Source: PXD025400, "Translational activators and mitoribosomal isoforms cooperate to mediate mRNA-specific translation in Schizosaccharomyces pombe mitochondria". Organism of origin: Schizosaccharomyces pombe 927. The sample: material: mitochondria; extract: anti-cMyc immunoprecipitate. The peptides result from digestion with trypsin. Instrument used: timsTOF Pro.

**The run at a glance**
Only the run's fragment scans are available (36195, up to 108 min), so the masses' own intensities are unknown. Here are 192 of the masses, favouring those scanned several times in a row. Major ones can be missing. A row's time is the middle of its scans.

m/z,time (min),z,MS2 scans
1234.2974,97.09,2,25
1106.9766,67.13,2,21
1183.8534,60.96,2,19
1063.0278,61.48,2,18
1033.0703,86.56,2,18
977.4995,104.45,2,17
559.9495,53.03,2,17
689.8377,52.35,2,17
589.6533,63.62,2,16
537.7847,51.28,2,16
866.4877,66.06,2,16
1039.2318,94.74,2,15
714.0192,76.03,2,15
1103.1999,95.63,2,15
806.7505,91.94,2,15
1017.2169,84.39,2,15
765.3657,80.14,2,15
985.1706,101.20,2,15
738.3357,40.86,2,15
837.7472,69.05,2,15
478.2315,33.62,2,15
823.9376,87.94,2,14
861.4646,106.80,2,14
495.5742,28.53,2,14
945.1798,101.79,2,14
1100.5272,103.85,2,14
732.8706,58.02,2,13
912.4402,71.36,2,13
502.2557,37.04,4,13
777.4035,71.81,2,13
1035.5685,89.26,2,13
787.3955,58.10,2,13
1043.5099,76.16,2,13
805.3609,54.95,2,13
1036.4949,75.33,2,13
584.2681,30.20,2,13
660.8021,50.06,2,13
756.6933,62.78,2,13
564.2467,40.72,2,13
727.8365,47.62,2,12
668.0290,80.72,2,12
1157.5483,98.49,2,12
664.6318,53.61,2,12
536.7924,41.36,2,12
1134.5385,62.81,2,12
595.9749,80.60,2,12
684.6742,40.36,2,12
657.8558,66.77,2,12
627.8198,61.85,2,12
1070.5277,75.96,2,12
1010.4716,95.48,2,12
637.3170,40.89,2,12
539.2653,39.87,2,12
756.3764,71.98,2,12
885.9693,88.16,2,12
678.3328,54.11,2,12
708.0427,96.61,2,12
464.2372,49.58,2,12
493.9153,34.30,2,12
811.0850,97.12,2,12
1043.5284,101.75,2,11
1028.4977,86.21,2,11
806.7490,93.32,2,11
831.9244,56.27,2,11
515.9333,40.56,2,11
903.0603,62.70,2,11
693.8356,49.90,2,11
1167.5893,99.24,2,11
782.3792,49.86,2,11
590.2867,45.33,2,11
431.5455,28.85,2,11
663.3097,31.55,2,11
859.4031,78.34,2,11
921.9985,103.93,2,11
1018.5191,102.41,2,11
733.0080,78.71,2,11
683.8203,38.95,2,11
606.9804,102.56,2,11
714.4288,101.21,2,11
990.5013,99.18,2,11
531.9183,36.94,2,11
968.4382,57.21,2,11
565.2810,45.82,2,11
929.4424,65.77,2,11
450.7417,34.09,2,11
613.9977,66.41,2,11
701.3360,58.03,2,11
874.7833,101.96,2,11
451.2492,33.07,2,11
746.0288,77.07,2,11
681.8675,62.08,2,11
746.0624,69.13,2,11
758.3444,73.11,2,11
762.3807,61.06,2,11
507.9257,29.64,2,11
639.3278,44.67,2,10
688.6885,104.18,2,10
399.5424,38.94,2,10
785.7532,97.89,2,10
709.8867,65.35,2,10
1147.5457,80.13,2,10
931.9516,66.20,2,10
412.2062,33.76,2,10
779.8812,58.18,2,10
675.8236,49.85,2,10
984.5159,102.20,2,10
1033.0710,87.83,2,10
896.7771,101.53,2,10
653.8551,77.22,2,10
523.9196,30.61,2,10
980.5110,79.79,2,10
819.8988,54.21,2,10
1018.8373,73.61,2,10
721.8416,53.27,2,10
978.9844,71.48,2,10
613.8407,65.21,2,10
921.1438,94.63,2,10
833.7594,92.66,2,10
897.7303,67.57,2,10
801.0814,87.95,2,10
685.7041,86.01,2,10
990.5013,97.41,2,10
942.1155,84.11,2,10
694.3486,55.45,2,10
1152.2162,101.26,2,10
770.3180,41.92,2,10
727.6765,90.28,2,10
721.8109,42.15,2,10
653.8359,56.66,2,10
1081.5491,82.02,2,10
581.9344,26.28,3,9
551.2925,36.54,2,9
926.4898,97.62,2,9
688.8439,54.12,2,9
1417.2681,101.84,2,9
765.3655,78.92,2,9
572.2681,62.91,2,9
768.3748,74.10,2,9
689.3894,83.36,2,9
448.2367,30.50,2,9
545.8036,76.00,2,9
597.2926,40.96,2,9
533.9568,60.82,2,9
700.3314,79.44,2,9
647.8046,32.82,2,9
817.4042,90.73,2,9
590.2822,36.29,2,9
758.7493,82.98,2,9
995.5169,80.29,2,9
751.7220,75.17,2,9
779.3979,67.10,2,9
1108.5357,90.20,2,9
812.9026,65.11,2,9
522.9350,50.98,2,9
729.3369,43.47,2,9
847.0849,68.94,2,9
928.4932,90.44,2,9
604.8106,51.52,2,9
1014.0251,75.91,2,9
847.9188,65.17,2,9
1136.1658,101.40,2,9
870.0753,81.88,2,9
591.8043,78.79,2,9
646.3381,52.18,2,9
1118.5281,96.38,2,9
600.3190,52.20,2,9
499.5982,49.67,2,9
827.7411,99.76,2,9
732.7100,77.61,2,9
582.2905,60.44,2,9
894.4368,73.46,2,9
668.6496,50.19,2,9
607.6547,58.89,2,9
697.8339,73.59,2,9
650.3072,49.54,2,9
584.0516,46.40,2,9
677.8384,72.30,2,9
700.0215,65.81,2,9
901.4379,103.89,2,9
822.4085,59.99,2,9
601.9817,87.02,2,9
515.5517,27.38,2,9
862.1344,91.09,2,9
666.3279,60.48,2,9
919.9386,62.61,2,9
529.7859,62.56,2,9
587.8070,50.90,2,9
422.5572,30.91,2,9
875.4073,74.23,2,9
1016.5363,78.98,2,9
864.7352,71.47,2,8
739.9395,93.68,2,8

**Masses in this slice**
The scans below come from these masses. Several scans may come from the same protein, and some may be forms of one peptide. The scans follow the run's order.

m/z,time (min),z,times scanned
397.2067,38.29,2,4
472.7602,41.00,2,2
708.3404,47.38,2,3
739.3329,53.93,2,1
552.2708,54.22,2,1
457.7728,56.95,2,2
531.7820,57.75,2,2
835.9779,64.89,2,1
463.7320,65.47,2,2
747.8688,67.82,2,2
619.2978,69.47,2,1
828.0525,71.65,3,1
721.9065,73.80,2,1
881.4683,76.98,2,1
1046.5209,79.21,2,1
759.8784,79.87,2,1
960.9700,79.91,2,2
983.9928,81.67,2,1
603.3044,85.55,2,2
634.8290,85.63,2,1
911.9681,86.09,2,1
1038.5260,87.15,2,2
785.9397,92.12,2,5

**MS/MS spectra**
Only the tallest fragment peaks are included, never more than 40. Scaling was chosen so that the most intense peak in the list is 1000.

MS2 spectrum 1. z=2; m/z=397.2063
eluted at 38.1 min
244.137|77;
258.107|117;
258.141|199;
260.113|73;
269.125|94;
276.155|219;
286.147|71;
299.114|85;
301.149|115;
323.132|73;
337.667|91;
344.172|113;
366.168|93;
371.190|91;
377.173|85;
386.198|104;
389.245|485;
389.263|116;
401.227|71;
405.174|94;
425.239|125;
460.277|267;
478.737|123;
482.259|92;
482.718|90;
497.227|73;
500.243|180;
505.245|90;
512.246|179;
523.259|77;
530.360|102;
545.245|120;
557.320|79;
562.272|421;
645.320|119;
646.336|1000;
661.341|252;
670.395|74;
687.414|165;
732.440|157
Peak assignments:
  276.155 y2+
  389.245 y3+
  460.277 y4+
  646.336 y6+
  405.174 b4+
  258.141 y2-H2O+
  500.243 b5-H2O+
  258.107 int. GEA
  371.190 int. GEAI
Assignment: FGEAIEK
P(correct): 95%
Competing matches: none close
From: Aconitase-ribosomal protein bL21m fusion protein (aco2, Q9P7D4)

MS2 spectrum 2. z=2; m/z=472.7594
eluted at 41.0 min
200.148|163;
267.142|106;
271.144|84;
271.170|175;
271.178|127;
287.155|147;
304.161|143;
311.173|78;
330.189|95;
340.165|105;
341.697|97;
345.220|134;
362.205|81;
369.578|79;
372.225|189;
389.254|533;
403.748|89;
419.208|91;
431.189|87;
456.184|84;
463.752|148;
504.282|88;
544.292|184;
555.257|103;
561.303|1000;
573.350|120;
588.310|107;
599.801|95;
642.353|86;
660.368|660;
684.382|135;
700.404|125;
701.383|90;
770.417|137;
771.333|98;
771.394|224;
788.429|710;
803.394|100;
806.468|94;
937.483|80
Peak assignments:
  389.254 y3+
  504.282 y4+
  561.303 y5+
  660.368 y6+
  788.429 y7+
  770.417 b8+
  271.178 y2-NH3+
  372.225 y3-NH3+
  642.353 y6-H2O+
  771.394 y7-NH3+
  267.142 b3-H2O+
Assignment: GVQVGDTIR
P(correct): 99%
Competing matches: none close
From: Aconitase-ribosomal protein bL21m fusion protein (aco2, Q9P7D4)

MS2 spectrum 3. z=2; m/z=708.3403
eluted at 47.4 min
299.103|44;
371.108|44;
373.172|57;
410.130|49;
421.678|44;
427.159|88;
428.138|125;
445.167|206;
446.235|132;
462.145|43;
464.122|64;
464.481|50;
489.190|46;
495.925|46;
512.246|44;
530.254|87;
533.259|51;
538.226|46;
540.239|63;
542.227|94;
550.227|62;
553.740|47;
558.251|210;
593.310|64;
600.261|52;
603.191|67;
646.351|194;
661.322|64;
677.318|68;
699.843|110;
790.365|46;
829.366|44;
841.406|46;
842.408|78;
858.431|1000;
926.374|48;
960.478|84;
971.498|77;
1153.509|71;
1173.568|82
Peak assignments:
  446.235 y4+
  646.351 y6+
  858.431 y8+
  1173.568 y11+
  445.167 b5+
  558.251 b6+
  841.406 y8-NH3+
  427.159 b5-H2O+
  428.138 b5-NH3+
  540.239 b6-H2O+
  530.254 a6+
Assignment: GANSDIPDSIANNK
P(correct): 90%
Competing matches: none close
From: Aconitase-ribosomal protein bL21m fusion protein (aco2, Q9P7D4)

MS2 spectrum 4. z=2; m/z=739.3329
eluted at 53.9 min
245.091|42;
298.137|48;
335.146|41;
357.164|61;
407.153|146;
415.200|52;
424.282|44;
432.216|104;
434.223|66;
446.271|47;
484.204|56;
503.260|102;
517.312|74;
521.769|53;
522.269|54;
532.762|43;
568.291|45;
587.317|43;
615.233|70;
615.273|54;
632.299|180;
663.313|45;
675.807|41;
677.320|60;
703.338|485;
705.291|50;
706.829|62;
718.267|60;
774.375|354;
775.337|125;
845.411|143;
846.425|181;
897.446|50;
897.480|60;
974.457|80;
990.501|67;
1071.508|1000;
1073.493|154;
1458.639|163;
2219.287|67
Peak assignments:
  432.216 y3+
  503.260 y4+
  632.299 y5+
  703.338 y6+
  774.375 y7+
  845.411 y8+
  974.457 y9+
  1071.508 y10+
  407.153 b4+
  775.337 b8+
  415.200 y3-NH3+
  615.273 y5-NH3+
  615.233 b6-H2O+
Assignment: GSFDPEAAAEAQER
P(correct): 99%
Competing matches: none close
From: ADP-ribosylation factor GTPase-activating protein glo3 (glo3, Q10367)

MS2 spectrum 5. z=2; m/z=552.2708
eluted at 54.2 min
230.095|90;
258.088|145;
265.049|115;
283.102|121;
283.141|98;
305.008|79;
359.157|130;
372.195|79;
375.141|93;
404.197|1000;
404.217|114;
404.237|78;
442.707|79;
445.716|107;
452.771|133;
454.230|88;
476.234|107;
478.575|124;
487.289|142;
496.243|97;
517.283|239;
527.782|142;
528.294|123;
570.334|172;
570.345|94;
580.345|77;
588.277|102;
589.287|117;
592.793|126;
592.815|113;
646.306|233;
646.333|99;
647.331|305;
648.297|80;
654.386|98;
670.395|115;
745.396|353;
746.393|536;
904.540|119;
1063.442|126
Peak assignments:
  404.197 y3+
  517.283 y4+
  646.333 y5+
  745.396 y6+
  359.157 b4+
Assignment: DGSVVEIPC(cam)K
P(correct): 90%
Competing matches: none close
From: Aconitase-ribosomal protein bL21m fusion protein (aco2, Q9P7D4)

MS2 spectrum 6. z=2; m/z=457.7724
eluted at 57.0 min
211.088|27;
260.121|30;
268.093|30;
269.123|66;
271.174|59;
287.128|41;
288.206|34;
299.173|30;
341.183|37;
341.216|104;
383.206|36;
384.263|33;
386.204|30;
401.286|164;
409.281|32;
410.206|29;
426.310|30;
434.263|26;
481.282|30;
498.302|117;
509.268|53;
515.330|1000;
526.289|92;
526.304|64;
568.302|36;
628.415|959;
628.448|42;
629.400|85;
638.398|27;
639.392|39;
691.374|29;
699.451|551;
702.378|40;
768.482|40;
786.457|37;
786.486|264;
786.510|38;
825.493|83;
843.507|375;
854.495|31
Peak assignments:
  288.206 y2+
  401.286 y3+
  515.330 y4+
  628.415 y5+
  699.451 y6+
  786.486 y7+
  843.507 y8+
  271.174 y2-NH3+
  384.263 y3-NH3+
  498.302 y4-NH3+
  768.482 y7-H2O+
  825.493 y8-H2O+
  269.123 b4-H2O+
  299.173 int. ALN
  341.216 int. LNL
  386.204 int. SALN
Assignment: AGSALNLIR
P(correct): 99%
Competing matches: none close
From: Aconitase-ribosomal protein bL21m fusion protein (aco2, Q9P7D4)

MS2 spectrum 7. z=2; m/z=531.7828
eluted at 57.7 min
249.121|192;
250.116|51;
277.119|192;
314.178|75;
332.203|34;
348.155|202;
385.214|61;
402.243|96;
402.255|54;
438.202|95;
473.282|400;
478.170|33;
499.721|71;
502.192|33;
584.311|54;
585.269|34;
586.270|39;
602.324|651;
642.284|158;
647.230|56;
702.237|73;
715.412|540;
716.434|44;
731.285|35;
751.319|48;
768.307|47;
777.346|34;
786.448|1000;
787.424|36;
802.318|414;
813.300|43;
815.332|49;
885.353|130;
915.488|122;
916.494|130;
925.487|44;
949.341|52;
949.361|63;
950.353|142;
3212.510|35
Peak assignments:
  402.243 y4+
  473.282 y5+
  602.324 y6+
  715.412 y7+
  786.448 y8+
  915.488 y9+
  277.119 b2+
  348.155 b3+
  314.178 y3-NH3+
  385.214 y4-NH3+
  584.311 y6-H2O+
  249.121 a2+
  916.494 y9+ isotope
Assignment: FEALEAAGVR
P(correct): 99%
Competing matches: none close
From: Succinate--CoA ligase [ADP-forming] subunit alpha, mitochondrial (SPAC16E8.17c, O13750)

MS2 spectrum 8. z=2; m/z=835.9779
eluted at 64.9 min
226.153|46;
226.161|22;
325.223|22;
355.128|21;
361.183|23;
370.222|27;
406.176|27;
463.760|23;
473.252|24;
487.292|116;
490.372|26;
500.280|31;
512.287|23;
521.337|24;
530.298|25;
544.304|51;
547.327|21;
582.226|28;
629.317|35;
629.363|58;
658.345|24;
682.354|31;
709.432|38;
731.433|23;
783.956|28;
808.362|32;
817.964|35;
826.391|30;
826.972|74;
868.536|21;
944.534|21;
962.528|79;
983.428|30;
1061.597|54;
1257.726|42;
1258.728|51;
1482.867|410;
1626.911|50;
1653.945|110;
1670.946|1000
Peak assignments:
  487.292 y5+
  544.304 y6+
  962.528 y10+
  1061.597 y11+
  1257.726 y13+
  629.363 y13++
  1482.867 y15+
  709.432 b7+
  226.153 y2-H2O+
  944.534 y10-H2O+
  473.252 y10-NH3++
  783.956 y16-NH3++
  463.760 b9-NH3++
  826.972 prec-H2O++
  1670.946 prec+
  325.223 int. KPV
  530.298 int. PVVSF
  1258.728 y13+ isotope
Assignment: STPKPVVSFIAGATAPK
P(correct): 90%
Competing matches: none close
From: Succinate--CoA ligase [ADP-forming] subunit alpha, mitochondrial (SPAC16E8.17c, O13750)

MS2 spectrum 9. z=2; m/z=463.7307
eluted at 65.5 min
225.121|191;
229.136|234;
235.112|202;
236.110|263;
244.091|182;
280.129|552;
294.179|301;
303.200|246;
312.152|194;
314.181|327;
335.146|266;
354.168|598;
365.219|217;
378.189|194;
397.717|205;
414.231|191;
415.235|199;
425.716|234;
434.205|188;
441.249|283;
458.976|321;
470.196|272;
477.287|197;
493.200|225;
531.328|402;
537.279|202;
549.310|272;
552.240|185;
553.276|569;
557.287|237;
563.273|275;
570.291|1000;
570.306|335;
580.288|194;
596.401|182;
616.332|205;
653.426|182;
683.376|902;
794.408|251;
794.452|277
Peak assignments:
  294.179 y2+
  441.249 y3+
  570.291 y4+
  683.376 y5+
  244.091 b2+
  794.408 y6-NH3+
Assignment: DQIEFFK
P(correct): 99%
Competing matches: none close
From: Aconitase-ribosomal protein bL21m fusion protein (aco2, Q9P7D4)

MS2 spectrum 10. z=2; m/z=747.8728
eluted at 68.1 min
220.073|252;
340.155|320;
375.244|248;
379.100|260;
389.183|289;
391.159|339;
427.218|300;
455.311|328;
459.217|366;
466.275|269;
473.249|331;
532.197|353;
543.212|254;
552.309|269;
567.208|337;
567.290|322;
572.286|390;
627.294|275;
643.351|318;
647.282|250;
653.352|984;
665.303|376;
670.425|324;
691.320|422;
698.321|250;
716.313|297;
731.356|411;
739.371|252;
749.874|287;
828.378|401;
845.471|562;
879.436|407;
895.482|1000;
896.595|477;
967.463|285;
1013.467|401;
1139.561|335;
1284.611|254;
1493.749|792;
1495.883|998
Peak assignments:
  552.309 y4+
  653.352 y5+
  895.482 y7+
  691.320 y11++
  340.155 b3-NH3+
Assignment: INEQDLETLYEK
P(correct): 90%
Competing matches: none close
From: MYG1 protein C694.04c (SPAC694.04c, Q9P7T6)

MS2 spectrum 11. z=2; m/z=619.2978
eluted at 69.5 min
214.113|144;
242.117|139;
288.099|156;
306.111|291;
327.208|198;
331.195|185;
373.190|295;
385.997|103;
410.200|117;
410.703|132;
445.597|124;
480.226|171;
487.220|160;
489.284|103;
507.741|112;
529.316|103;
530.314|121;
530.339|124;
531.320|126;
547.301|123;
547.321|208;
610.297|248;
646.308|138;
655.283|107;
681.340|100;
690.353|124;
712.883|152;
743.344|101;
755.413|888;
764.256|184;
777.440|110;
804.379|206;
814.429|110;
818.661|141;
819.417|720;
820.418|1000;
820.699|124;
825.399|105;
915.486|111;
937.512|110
Peak assignments:
  480.226 y3+
  819.417 y6+
  410.200 y6++
  306.111 b3+
  529.316 y4-CH4SO+
  755.413 y6-CH4SO+
  288.099 b3-H2O+
  610.297 prec-H2O++
  487.220 int. PELM(ox)
Assignment: GM(ox)TIPELM(ox)WK
P(correct): 90%
Competing matches: none close
From: Aconitase-ribosomal protein bL21m fusion protein (aco2, Q9P7D4)

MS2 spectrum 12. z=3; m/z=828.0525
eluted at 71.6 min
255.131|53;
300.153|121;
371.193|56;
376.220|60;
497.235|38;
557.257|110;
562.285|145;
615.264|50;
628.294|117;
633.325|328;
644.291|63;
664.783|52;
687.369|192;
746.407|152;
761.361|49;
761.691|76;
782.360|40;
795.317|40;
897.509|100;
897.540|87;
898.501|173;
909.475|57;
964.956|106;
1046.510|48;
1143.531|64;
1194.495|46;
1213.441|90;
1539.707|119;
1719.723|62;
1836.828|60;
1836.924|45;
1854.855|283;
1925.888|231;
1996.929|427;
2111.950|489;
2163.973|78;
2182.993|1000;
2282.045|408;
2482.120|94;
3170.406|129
Peak assignments:
  376.220 y4+
  562.285 y6+
  633.325 y7+
  746.407 y8+
  909.475 y9+
  1539.707 y14+
  1854.855 y17+
  1925.888 y18+
  1996.929 y19+
  2111.950 y20+
  2182.993 y21+
  2282.045 y22+
  300.153 b3+
  371.193 b4+
  557.257 b6+
  628.294 b7+
  761.361 y14-H2O++
  1836.828 y17-H2O+
  1719.723 b16-NH3+
Assignment: AEVADAASEVHSEYNYLAADTGAK
P(correct): 99%
Competing matches: none close
From: Aconitase-ribosomal protein bL21m fusion protein (aco2, Q9P7D4)

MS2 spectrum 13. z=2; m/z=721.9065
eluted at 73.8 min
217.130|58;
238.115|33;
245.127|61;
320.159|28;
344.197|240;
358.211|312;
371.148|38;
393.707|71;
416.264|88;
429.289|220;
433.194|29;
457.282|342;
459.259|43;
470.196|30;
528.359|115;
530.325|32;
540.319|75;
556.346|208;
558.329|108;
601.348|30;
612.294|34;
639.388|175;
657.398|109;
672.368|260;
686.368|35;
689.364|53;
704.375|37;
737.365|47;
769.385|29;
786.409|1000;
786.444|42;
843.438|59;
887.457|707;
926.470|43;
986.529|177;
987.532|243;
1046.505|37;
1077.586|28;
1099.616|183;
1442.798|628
Peak assignments:
  416.264 y3+
  689.364 y6+
  786.409 y7+
  393.707 y7++
  887.457 y8+
  986.529 y9+
  1099.616 y10+
  672.368 y12++
  344.197 b3+
  457.282 b4+
  556.346 b5+
  657.398 b6+
  769.385 y7-NH3+
  639.388 b6-H2O+
  429.289 a4+
  1442.798 prec+
  245.127 int. PF
  358.211 int. PFL
  558.329 int. PFLVT
Assignment: VPFLVTPGSEQIR
P(correct): 99%
Competing matches: none close
From: Aconitase-ribosomal protein bL21m fusion protein (aco2, Q9P7D4)

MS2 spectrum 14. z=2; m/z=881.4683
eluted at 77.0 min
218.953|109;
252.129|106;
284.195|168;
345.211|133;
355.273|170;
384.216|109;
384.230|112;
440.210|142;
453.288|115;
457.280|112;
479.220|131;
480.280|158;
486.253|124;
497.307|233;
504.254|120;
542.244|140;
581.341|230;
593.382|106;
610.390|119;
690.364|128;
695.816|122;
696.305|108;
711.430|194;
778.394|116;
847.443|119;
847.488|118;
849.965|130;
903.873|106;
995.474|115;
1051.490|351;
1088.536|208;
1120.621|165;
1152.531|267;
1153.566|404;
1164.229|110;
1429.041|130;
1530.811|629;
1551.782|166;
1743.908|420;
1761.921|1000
Peak assignments:
  345.211 y3+
  1051.490 y10+
  1152.531 y11+
  284.195 b3+
  497.307 b5+
  610.390 b6+
  711.430 b7+
  1088.536 y11-CH4SO+
  480.280 b5-NH3+
  1761.921 prec+
Assignment: IIGVNLTGAM(ox)SGWTTPK
P(correct): 90%
Competing matches: none close
From: Aconitase-ribosomal protein bL21m fusion protein (aco2, Q9P7D4)

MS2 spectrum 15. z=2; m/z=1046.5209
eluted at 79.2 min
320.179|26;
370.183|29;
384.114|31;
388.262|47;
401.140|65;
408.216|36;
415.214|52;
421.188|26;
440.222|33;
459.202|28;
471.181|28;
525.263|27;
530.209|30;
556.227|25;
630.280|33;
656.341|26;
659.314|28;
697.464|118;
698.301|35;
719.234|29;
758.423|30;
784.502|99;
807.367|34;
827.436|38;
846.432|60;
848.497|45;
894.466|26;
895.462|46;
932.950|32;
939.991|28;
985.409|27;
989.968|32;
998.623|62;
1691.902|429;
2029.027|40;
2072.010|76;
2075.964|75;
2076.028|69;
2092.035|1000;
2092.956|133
Peak assignments:
  388.262 y4+
  697.464 y7+
  784.502 y8+
  998.623 y10+
  1691.902 y16+
  401.140 b4+
  894.466 y17-H2O++
  384.114 b4-NH3+
  2092.035 prec+
Assignment: NDGNPSTM(ox)NFLTSPVIVAAK
P(correct): 90%
Competing matches: none close
From: Aconitase-ribosomal protein bL21m fusion protein (aco2, Q9P7D4)

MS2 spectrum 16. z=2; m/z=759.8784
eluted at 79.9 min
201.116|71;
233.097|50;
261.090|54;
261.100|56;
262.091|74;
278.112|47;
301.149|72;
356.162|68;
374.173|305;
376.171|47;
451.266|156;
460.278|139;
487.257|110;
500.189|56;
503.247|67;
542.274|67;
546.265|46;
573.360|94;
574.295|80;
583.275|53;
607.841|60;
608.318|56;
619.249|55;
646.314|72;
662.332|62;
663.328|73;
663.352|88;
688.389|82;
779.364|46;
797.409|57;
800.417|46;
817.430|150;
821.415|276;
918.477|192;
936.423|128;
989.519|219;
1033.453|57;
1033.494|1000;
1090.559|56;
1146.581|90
Peak assignments:
  460.278 y4+
  573.360 y5+
  688.389 y6+
  817.430 y7+
  918.477 y8+
  989.519 y9+
  1090.559 y10+
  800.417 y7-NH3+
  583.275 b6-H2O+
Assignment: DIAETATEDIEAIK
P(correct): 99%
Competing matches: none close
From: ADP-ribosylation factor GTPase-activating protein glo3 (glo3, Q10367)
Further peaks fit a co-eluting peptide: EMLLPDGTPDYLR (2+, m/z 760.37): b2+ 261.090, b3+ 374.173, y3+ 451.266, b4+ 487.257, y7+ 821.415, y9+ 1033.494, y10+ 1146.581

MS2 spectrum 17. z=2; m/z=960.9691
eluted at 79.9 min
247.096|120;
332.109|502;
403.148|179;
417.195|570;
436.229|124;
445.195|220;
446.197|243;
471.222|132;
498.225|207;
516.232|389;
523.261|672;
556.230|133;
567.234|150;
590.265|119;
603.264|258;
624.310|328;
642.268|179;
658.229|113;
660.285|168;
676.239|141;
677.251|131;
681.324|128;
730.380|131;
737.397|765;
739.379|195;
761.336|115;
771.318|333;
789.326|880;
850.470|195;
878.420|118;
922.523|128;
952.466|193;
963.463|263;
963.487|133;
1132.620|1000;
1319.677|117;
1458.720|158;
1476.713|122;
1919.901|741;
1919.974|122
Peak assignments:
  436.229 y3+
  523.261 y4+
  624.310 y5+
  737.397 y6+
  850.470 y7+
  1132.620 y10+
  332.109 b3+
  445.195 b4+
  516.232 b5+
  603.264 b6+
  660.285 b7+
  789.326 b8+
  1458.720 y14-H2O+
  498.225 b5-H2O+
  642.268 b7-H2O+
  771.318 b8-H2O+
  761.336 a8+
  952.466 prec-NH3++
Assignment: TDDIASGEPNAILTSFNR
P(correct): 99%
Competing matches: none close
From: Aconitase-ribosomal protein bL21m fusion protein (aco2, Q9P7D4)

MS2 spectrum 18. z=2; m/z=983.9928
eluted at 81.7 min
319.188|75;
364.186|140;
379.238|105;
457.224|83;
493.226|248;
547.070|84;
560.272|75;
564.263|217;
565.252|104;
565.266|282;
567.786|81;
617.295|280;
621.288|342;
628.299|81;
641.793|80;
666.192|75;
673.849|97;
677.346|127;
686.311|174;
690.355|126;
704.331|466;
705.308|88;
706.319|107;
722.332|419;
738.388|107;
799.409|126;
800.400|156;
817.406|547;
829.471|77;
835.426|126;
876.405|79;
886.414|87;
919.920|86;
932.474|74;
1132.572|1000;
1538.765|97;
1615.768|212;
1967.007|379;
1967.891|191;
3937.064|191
Peak assignments:
  564.263 y5+
  677.346 y6+
  1132.572 y10+
  673.849 y12++
  364.186 b3+
  493.226 b4+
  621.288 b5+
  722.332 b6+
  835.426 b7+
  932.474 b8+
  704.331 b6-H2O+
  705.308 b6-NH3+
  817.406 b7-H2O+
Assignment: SLYEQTIPNLMINSDTK
P(correct): 99%
Competing matches: none close
From: Succinate--CoA ligase [ADP-forming] subunit alpha, mitochondrial (SPAC16E8.17c, O13750)

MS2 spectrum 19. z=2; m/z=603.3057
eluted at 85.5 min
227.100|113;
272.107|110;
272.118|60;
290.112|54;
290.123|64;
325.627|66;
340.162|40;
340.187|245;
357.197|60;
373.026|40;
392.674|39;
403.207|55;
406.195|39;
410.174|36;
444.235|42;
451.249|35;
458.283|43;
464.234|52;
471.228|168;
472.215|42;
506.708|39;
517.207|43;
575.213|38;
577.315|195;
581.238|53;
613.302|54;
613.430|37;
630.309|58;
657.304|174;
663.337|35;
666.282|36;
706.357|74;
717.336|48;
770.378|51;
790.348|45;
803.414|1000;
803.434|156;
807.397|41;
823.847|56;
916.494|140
Peak assignments:
  464.234 y3+
  577.315 y4+
  706.357 y5+
  803.414 y6+
  916.494 y7+
  290.112 b3+
  403.207 b4+
  272.107 b3-H2O+
  227.100 int. PE
  340.187 int. IPE
  471.228 int. PELM
  657.304 int. PELMW
Assignment: GMTIPELMWK
P(correct): 99%
Competing matches: none close
From: Aconitase-ribosomal protein bL21m fusion protein (aco2, Q9P7D4)

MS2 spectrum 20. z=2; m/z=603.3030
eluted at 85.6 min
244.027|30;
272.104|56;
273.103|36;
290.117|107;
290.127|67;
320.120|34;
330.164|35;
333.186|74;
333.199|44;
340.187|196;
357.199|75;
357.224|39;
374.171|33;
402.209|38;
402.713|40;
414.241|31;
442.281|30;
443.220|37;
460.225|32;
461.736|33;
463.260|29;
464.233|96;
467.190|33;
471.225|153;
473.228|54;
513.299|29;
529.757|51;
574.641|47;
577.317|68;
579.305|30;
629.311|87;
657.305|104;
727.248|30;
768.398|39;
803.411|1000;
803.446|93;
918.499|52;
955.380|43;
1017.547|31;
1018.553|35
The same precursor as scan 19 and at about the same time. Recurring here: that scan's b3+, y3+, y4+ and y6+.
Peak assignments:
  464.233 y3+
  577.317 y4+
  803.411 y6+
  402.209 y6++
  1017.547 y8+
  290.117 b3+
  272.104 b3-H2O+
  340.187 int. IPE
  471.225 int. PELM
  657.305 int. PELMW
  1018.553 y8+ isotope
Assignment: GMTIPELMWK
P(correct): 99%
Competing matches: none close
From: Aconitase-ribosomal protein bL21m fusion protein (aco2, Q9P7D4)

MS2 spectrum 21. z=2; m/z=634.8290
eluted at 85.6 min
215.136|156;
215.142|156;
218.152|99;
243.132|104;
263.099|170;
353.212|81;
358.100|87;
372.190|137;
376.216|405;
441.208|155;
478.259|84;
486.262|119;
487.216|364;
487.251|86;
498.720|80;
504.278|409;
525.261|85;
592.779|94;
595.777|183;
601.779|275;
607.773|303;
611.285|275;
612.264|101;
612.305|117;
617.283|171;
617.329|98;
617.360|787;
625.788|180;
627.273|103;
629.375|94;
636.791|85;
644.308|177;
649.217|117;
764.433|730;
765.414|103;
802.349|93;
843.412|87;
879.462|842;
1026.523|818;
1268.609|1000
Peak assignments:
  218.152 y2+
  376.216 y4+
  504.278 y5+
  617.360 y6+
  764.433 y7+
  879.462 y8+
  1026.523 y9+
  243.132 b2+
  486.262 y5-H2O+
  487.251 y5-NH3+
  372.190 b3-H2O+
  487.216 b4-H2O+
  215.142 a2+
Assignment: EIFDFLQSAAK
P(correct): 99%
Competing matches: none close
From: Aconitase-ribosomal protein bL21m fusion protein (aco2, Q9P7D4)

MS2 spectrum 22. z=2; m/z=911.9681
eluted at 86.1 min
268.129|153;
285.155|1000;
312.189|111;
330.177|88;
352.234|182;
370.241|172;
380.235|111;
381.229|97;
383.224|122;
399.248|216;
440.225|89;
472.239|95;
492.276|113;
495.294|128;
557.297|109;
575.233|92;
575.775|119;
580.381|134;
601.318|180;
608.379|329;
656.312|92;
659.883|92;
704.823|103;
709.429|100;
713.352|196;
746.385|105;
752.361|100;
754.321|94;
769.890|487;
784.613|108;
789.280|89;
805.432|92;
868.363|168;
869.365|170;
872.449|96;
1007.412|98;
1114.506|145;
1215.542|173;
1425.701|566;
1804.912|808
Peak assignments:
  754.321 y6+
  868.363 y7+
  1114.506 y9+
  1215.542 y10+
  1425.701 y12+
  713.352 y12++
  769.890 y13++
  285.155 b3+
  495.294 b5+
  608.379 b6+
  709.429 b7+
  656.312 y11-NH3++
  704.823 y12-NH3++
  268.129 b3-NH3+
  380.235 b4-H2O+
  580.381 a6+
  869.365 y7+ isotope
Assignment: QGVLPLTFVNEADYEK
P(correct): 90%
Competing matches: none close
From: Aconitase-ribosomal protein bL21m fusion protein (aco2, Q9P7D4)

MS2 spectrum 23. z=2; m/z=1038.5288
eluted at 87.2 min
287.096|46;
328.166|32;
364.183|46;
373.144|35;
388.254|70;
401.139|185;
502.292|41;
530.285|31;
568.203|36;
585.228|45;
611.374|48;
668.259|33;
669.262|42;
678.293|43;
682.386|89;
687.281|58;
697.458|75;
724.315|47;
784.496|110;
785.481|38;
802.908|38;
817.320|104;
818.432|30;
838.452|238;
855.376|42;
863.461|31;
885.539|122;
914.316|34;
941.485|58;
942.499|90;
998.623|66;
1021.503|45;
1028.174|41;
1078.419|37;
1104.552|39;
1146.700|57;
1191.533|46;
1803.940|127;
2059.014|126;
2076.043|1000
Relative to scan 15, the neutral mass is about 15.98 Da lighter. The peaks in common include scan 15's b4+, y4+, y7+, y8+ and y10+.
Peak assignments:
  388.254 y4+
  697.458 y7+
  784.496 y8+
  885.539 y9+
  998.623 y10+
  838.452 y16++
  287.096 b3+
  401.139 b4+
  585.228 b6+
  817.320 b8+
  1078.419 b10+
  1191.533 b11+
  568.203 b6-NH3+
  668.259 b7-H2O+
  914.316 b9-NH3+
  373.144 a4+
  2076.043 prec+
  678.293 int. PSTMNF
Assignment: NDGNPSTMNFLTSPVIVAAK
P(correct): 90%
Competing matches: none close
From: Aconitase-ribosomal protein bL21m fusion protein (aco2, Q9P7D4)

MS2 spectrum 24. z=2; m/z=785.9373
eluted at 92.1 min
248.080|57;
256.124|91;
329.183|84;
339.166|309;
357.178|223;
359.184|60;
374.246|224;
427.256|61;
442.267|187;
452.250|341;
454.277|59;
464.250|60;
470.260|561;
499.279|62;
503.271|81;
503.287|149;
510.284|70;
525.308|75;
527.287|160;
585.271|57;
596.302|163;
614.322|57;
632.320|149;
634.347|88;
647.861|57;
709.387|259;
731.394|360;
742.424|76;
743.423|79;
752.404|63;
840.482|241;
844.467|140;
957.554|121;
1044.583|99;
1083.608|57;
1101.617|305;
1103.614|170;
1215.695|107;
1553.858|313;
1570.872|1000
Peak assignments:
  374.246 y3+
  503.287 y4+
  632.320 y5+
  731.394 y6+
  844.467 y7+
  957.554 y8+
  1044.583 y9+
  1101.617 y10+
  742.424 y14++
  357.178 b4+
  470.260 b5+
  527.287 b6+
  614.322 b7+
  840.482 b9+
  1083.608 y10-H2O+
  339.166 b4-H2O+
  452.250 b5-H2O+
  596.302 b7-H2O+
  709.387 b8-H2O+
  329.183 a4+
  442.267 a5+
  1570.872 prec+
Assignment: SPATLGSLIVEELNK
P(correct): 99%
Competing matches: none close
From: Succinate--CoA ligase [ADP-forming] subunit alpha, mitochondrial (SPAC16E8.17c, O13750)

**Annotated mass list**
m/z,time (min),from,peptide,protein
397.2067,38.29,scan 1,FGEAIEK,aco2
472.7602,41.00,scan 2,GVQVGDTIR,aco2
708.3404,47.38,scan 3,GANSDIPDSIANNK,aco2
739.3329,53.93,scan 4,GSFDPEAAAEAQER,glo3
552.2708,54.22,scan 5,DGSVVEIPC(cam)K,aco2
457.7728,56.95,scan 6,AGSALNLIR,aco2
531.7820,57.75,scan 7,FEALEAAGVR,SPAC16E8.17c
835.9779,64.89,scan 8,STPKPVVSFIAGATAPK,SPAC16E8.17c
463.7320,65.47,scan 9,DQIEFFK,aco2
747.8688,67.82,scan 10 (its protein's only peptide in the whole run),INEQDLETLYEK,SPAC694.04c (rests on one peptide)
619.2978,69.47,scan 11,GM(ox)TIPELM(ox)WK,aco2
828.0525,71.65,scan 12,AEVADAASEVHSEYNYLAADTGAK,aco2
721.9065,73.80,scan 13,VPFLVTPGSEQIR,aco2
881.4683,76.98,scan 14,IIGVNLTGAM(ox)SGWTTPK,aco2
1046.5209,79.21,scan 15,NDGNPSTM(ox)NFLTSPVIVAAK,aco2
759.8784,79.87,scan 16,DIAETATEDIEAIK,glo3
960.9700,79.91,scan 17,TDDIASGEPNAILTSFNR,aco2
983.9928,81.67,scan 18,SLYEQTIPNLMINSDTK,SPAC16E8.17c
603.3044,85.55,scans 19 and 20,GMTIPELMWK,aco2
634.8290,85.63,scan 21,EIFDFLQSAAK,aco2
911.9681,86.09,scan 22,QGVLPLTFVNEADYEK,aco2
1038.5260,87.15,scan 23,NDGNPSTMNFLTSPVIVAAK,aco2
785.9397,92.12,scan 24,SPATLGSLIVEELNK,SPAC16E8.17c

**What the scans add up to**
- Scans 1, 2, 3, 5, 6, 9, 11, 12, 13, 14, 15, 17, 19, 20, 21, 22 and 23: 14 peptides of Aconitase-ribosomal protein bL21m fusion protein (aco2, Q9P7D4). These scans cover residues 141-165, 235-251, 319-342, 373-379, 421-433, 467-484, 490-509, 650-659, 712-727, 759-768, 774-789 and 838-846 of its 918 residues.
- Scans 4 and 16: 2 peptides of ADP-ribosylation factor GTPase-activating protein glo3 (glo3, Q10367). These scans cover residues 395-408 and 447-460 of its 483 residues.
- Scans 7, 8, 18 and 24: 4 peptides of Succinate--CoA ligase [ADP-forming] subunit alpha, mitochondrial (SPAC16E8.17c, O13750). These scans cover residues 26-42, 263-279, 301-310 and 314-328 of its 331 residues.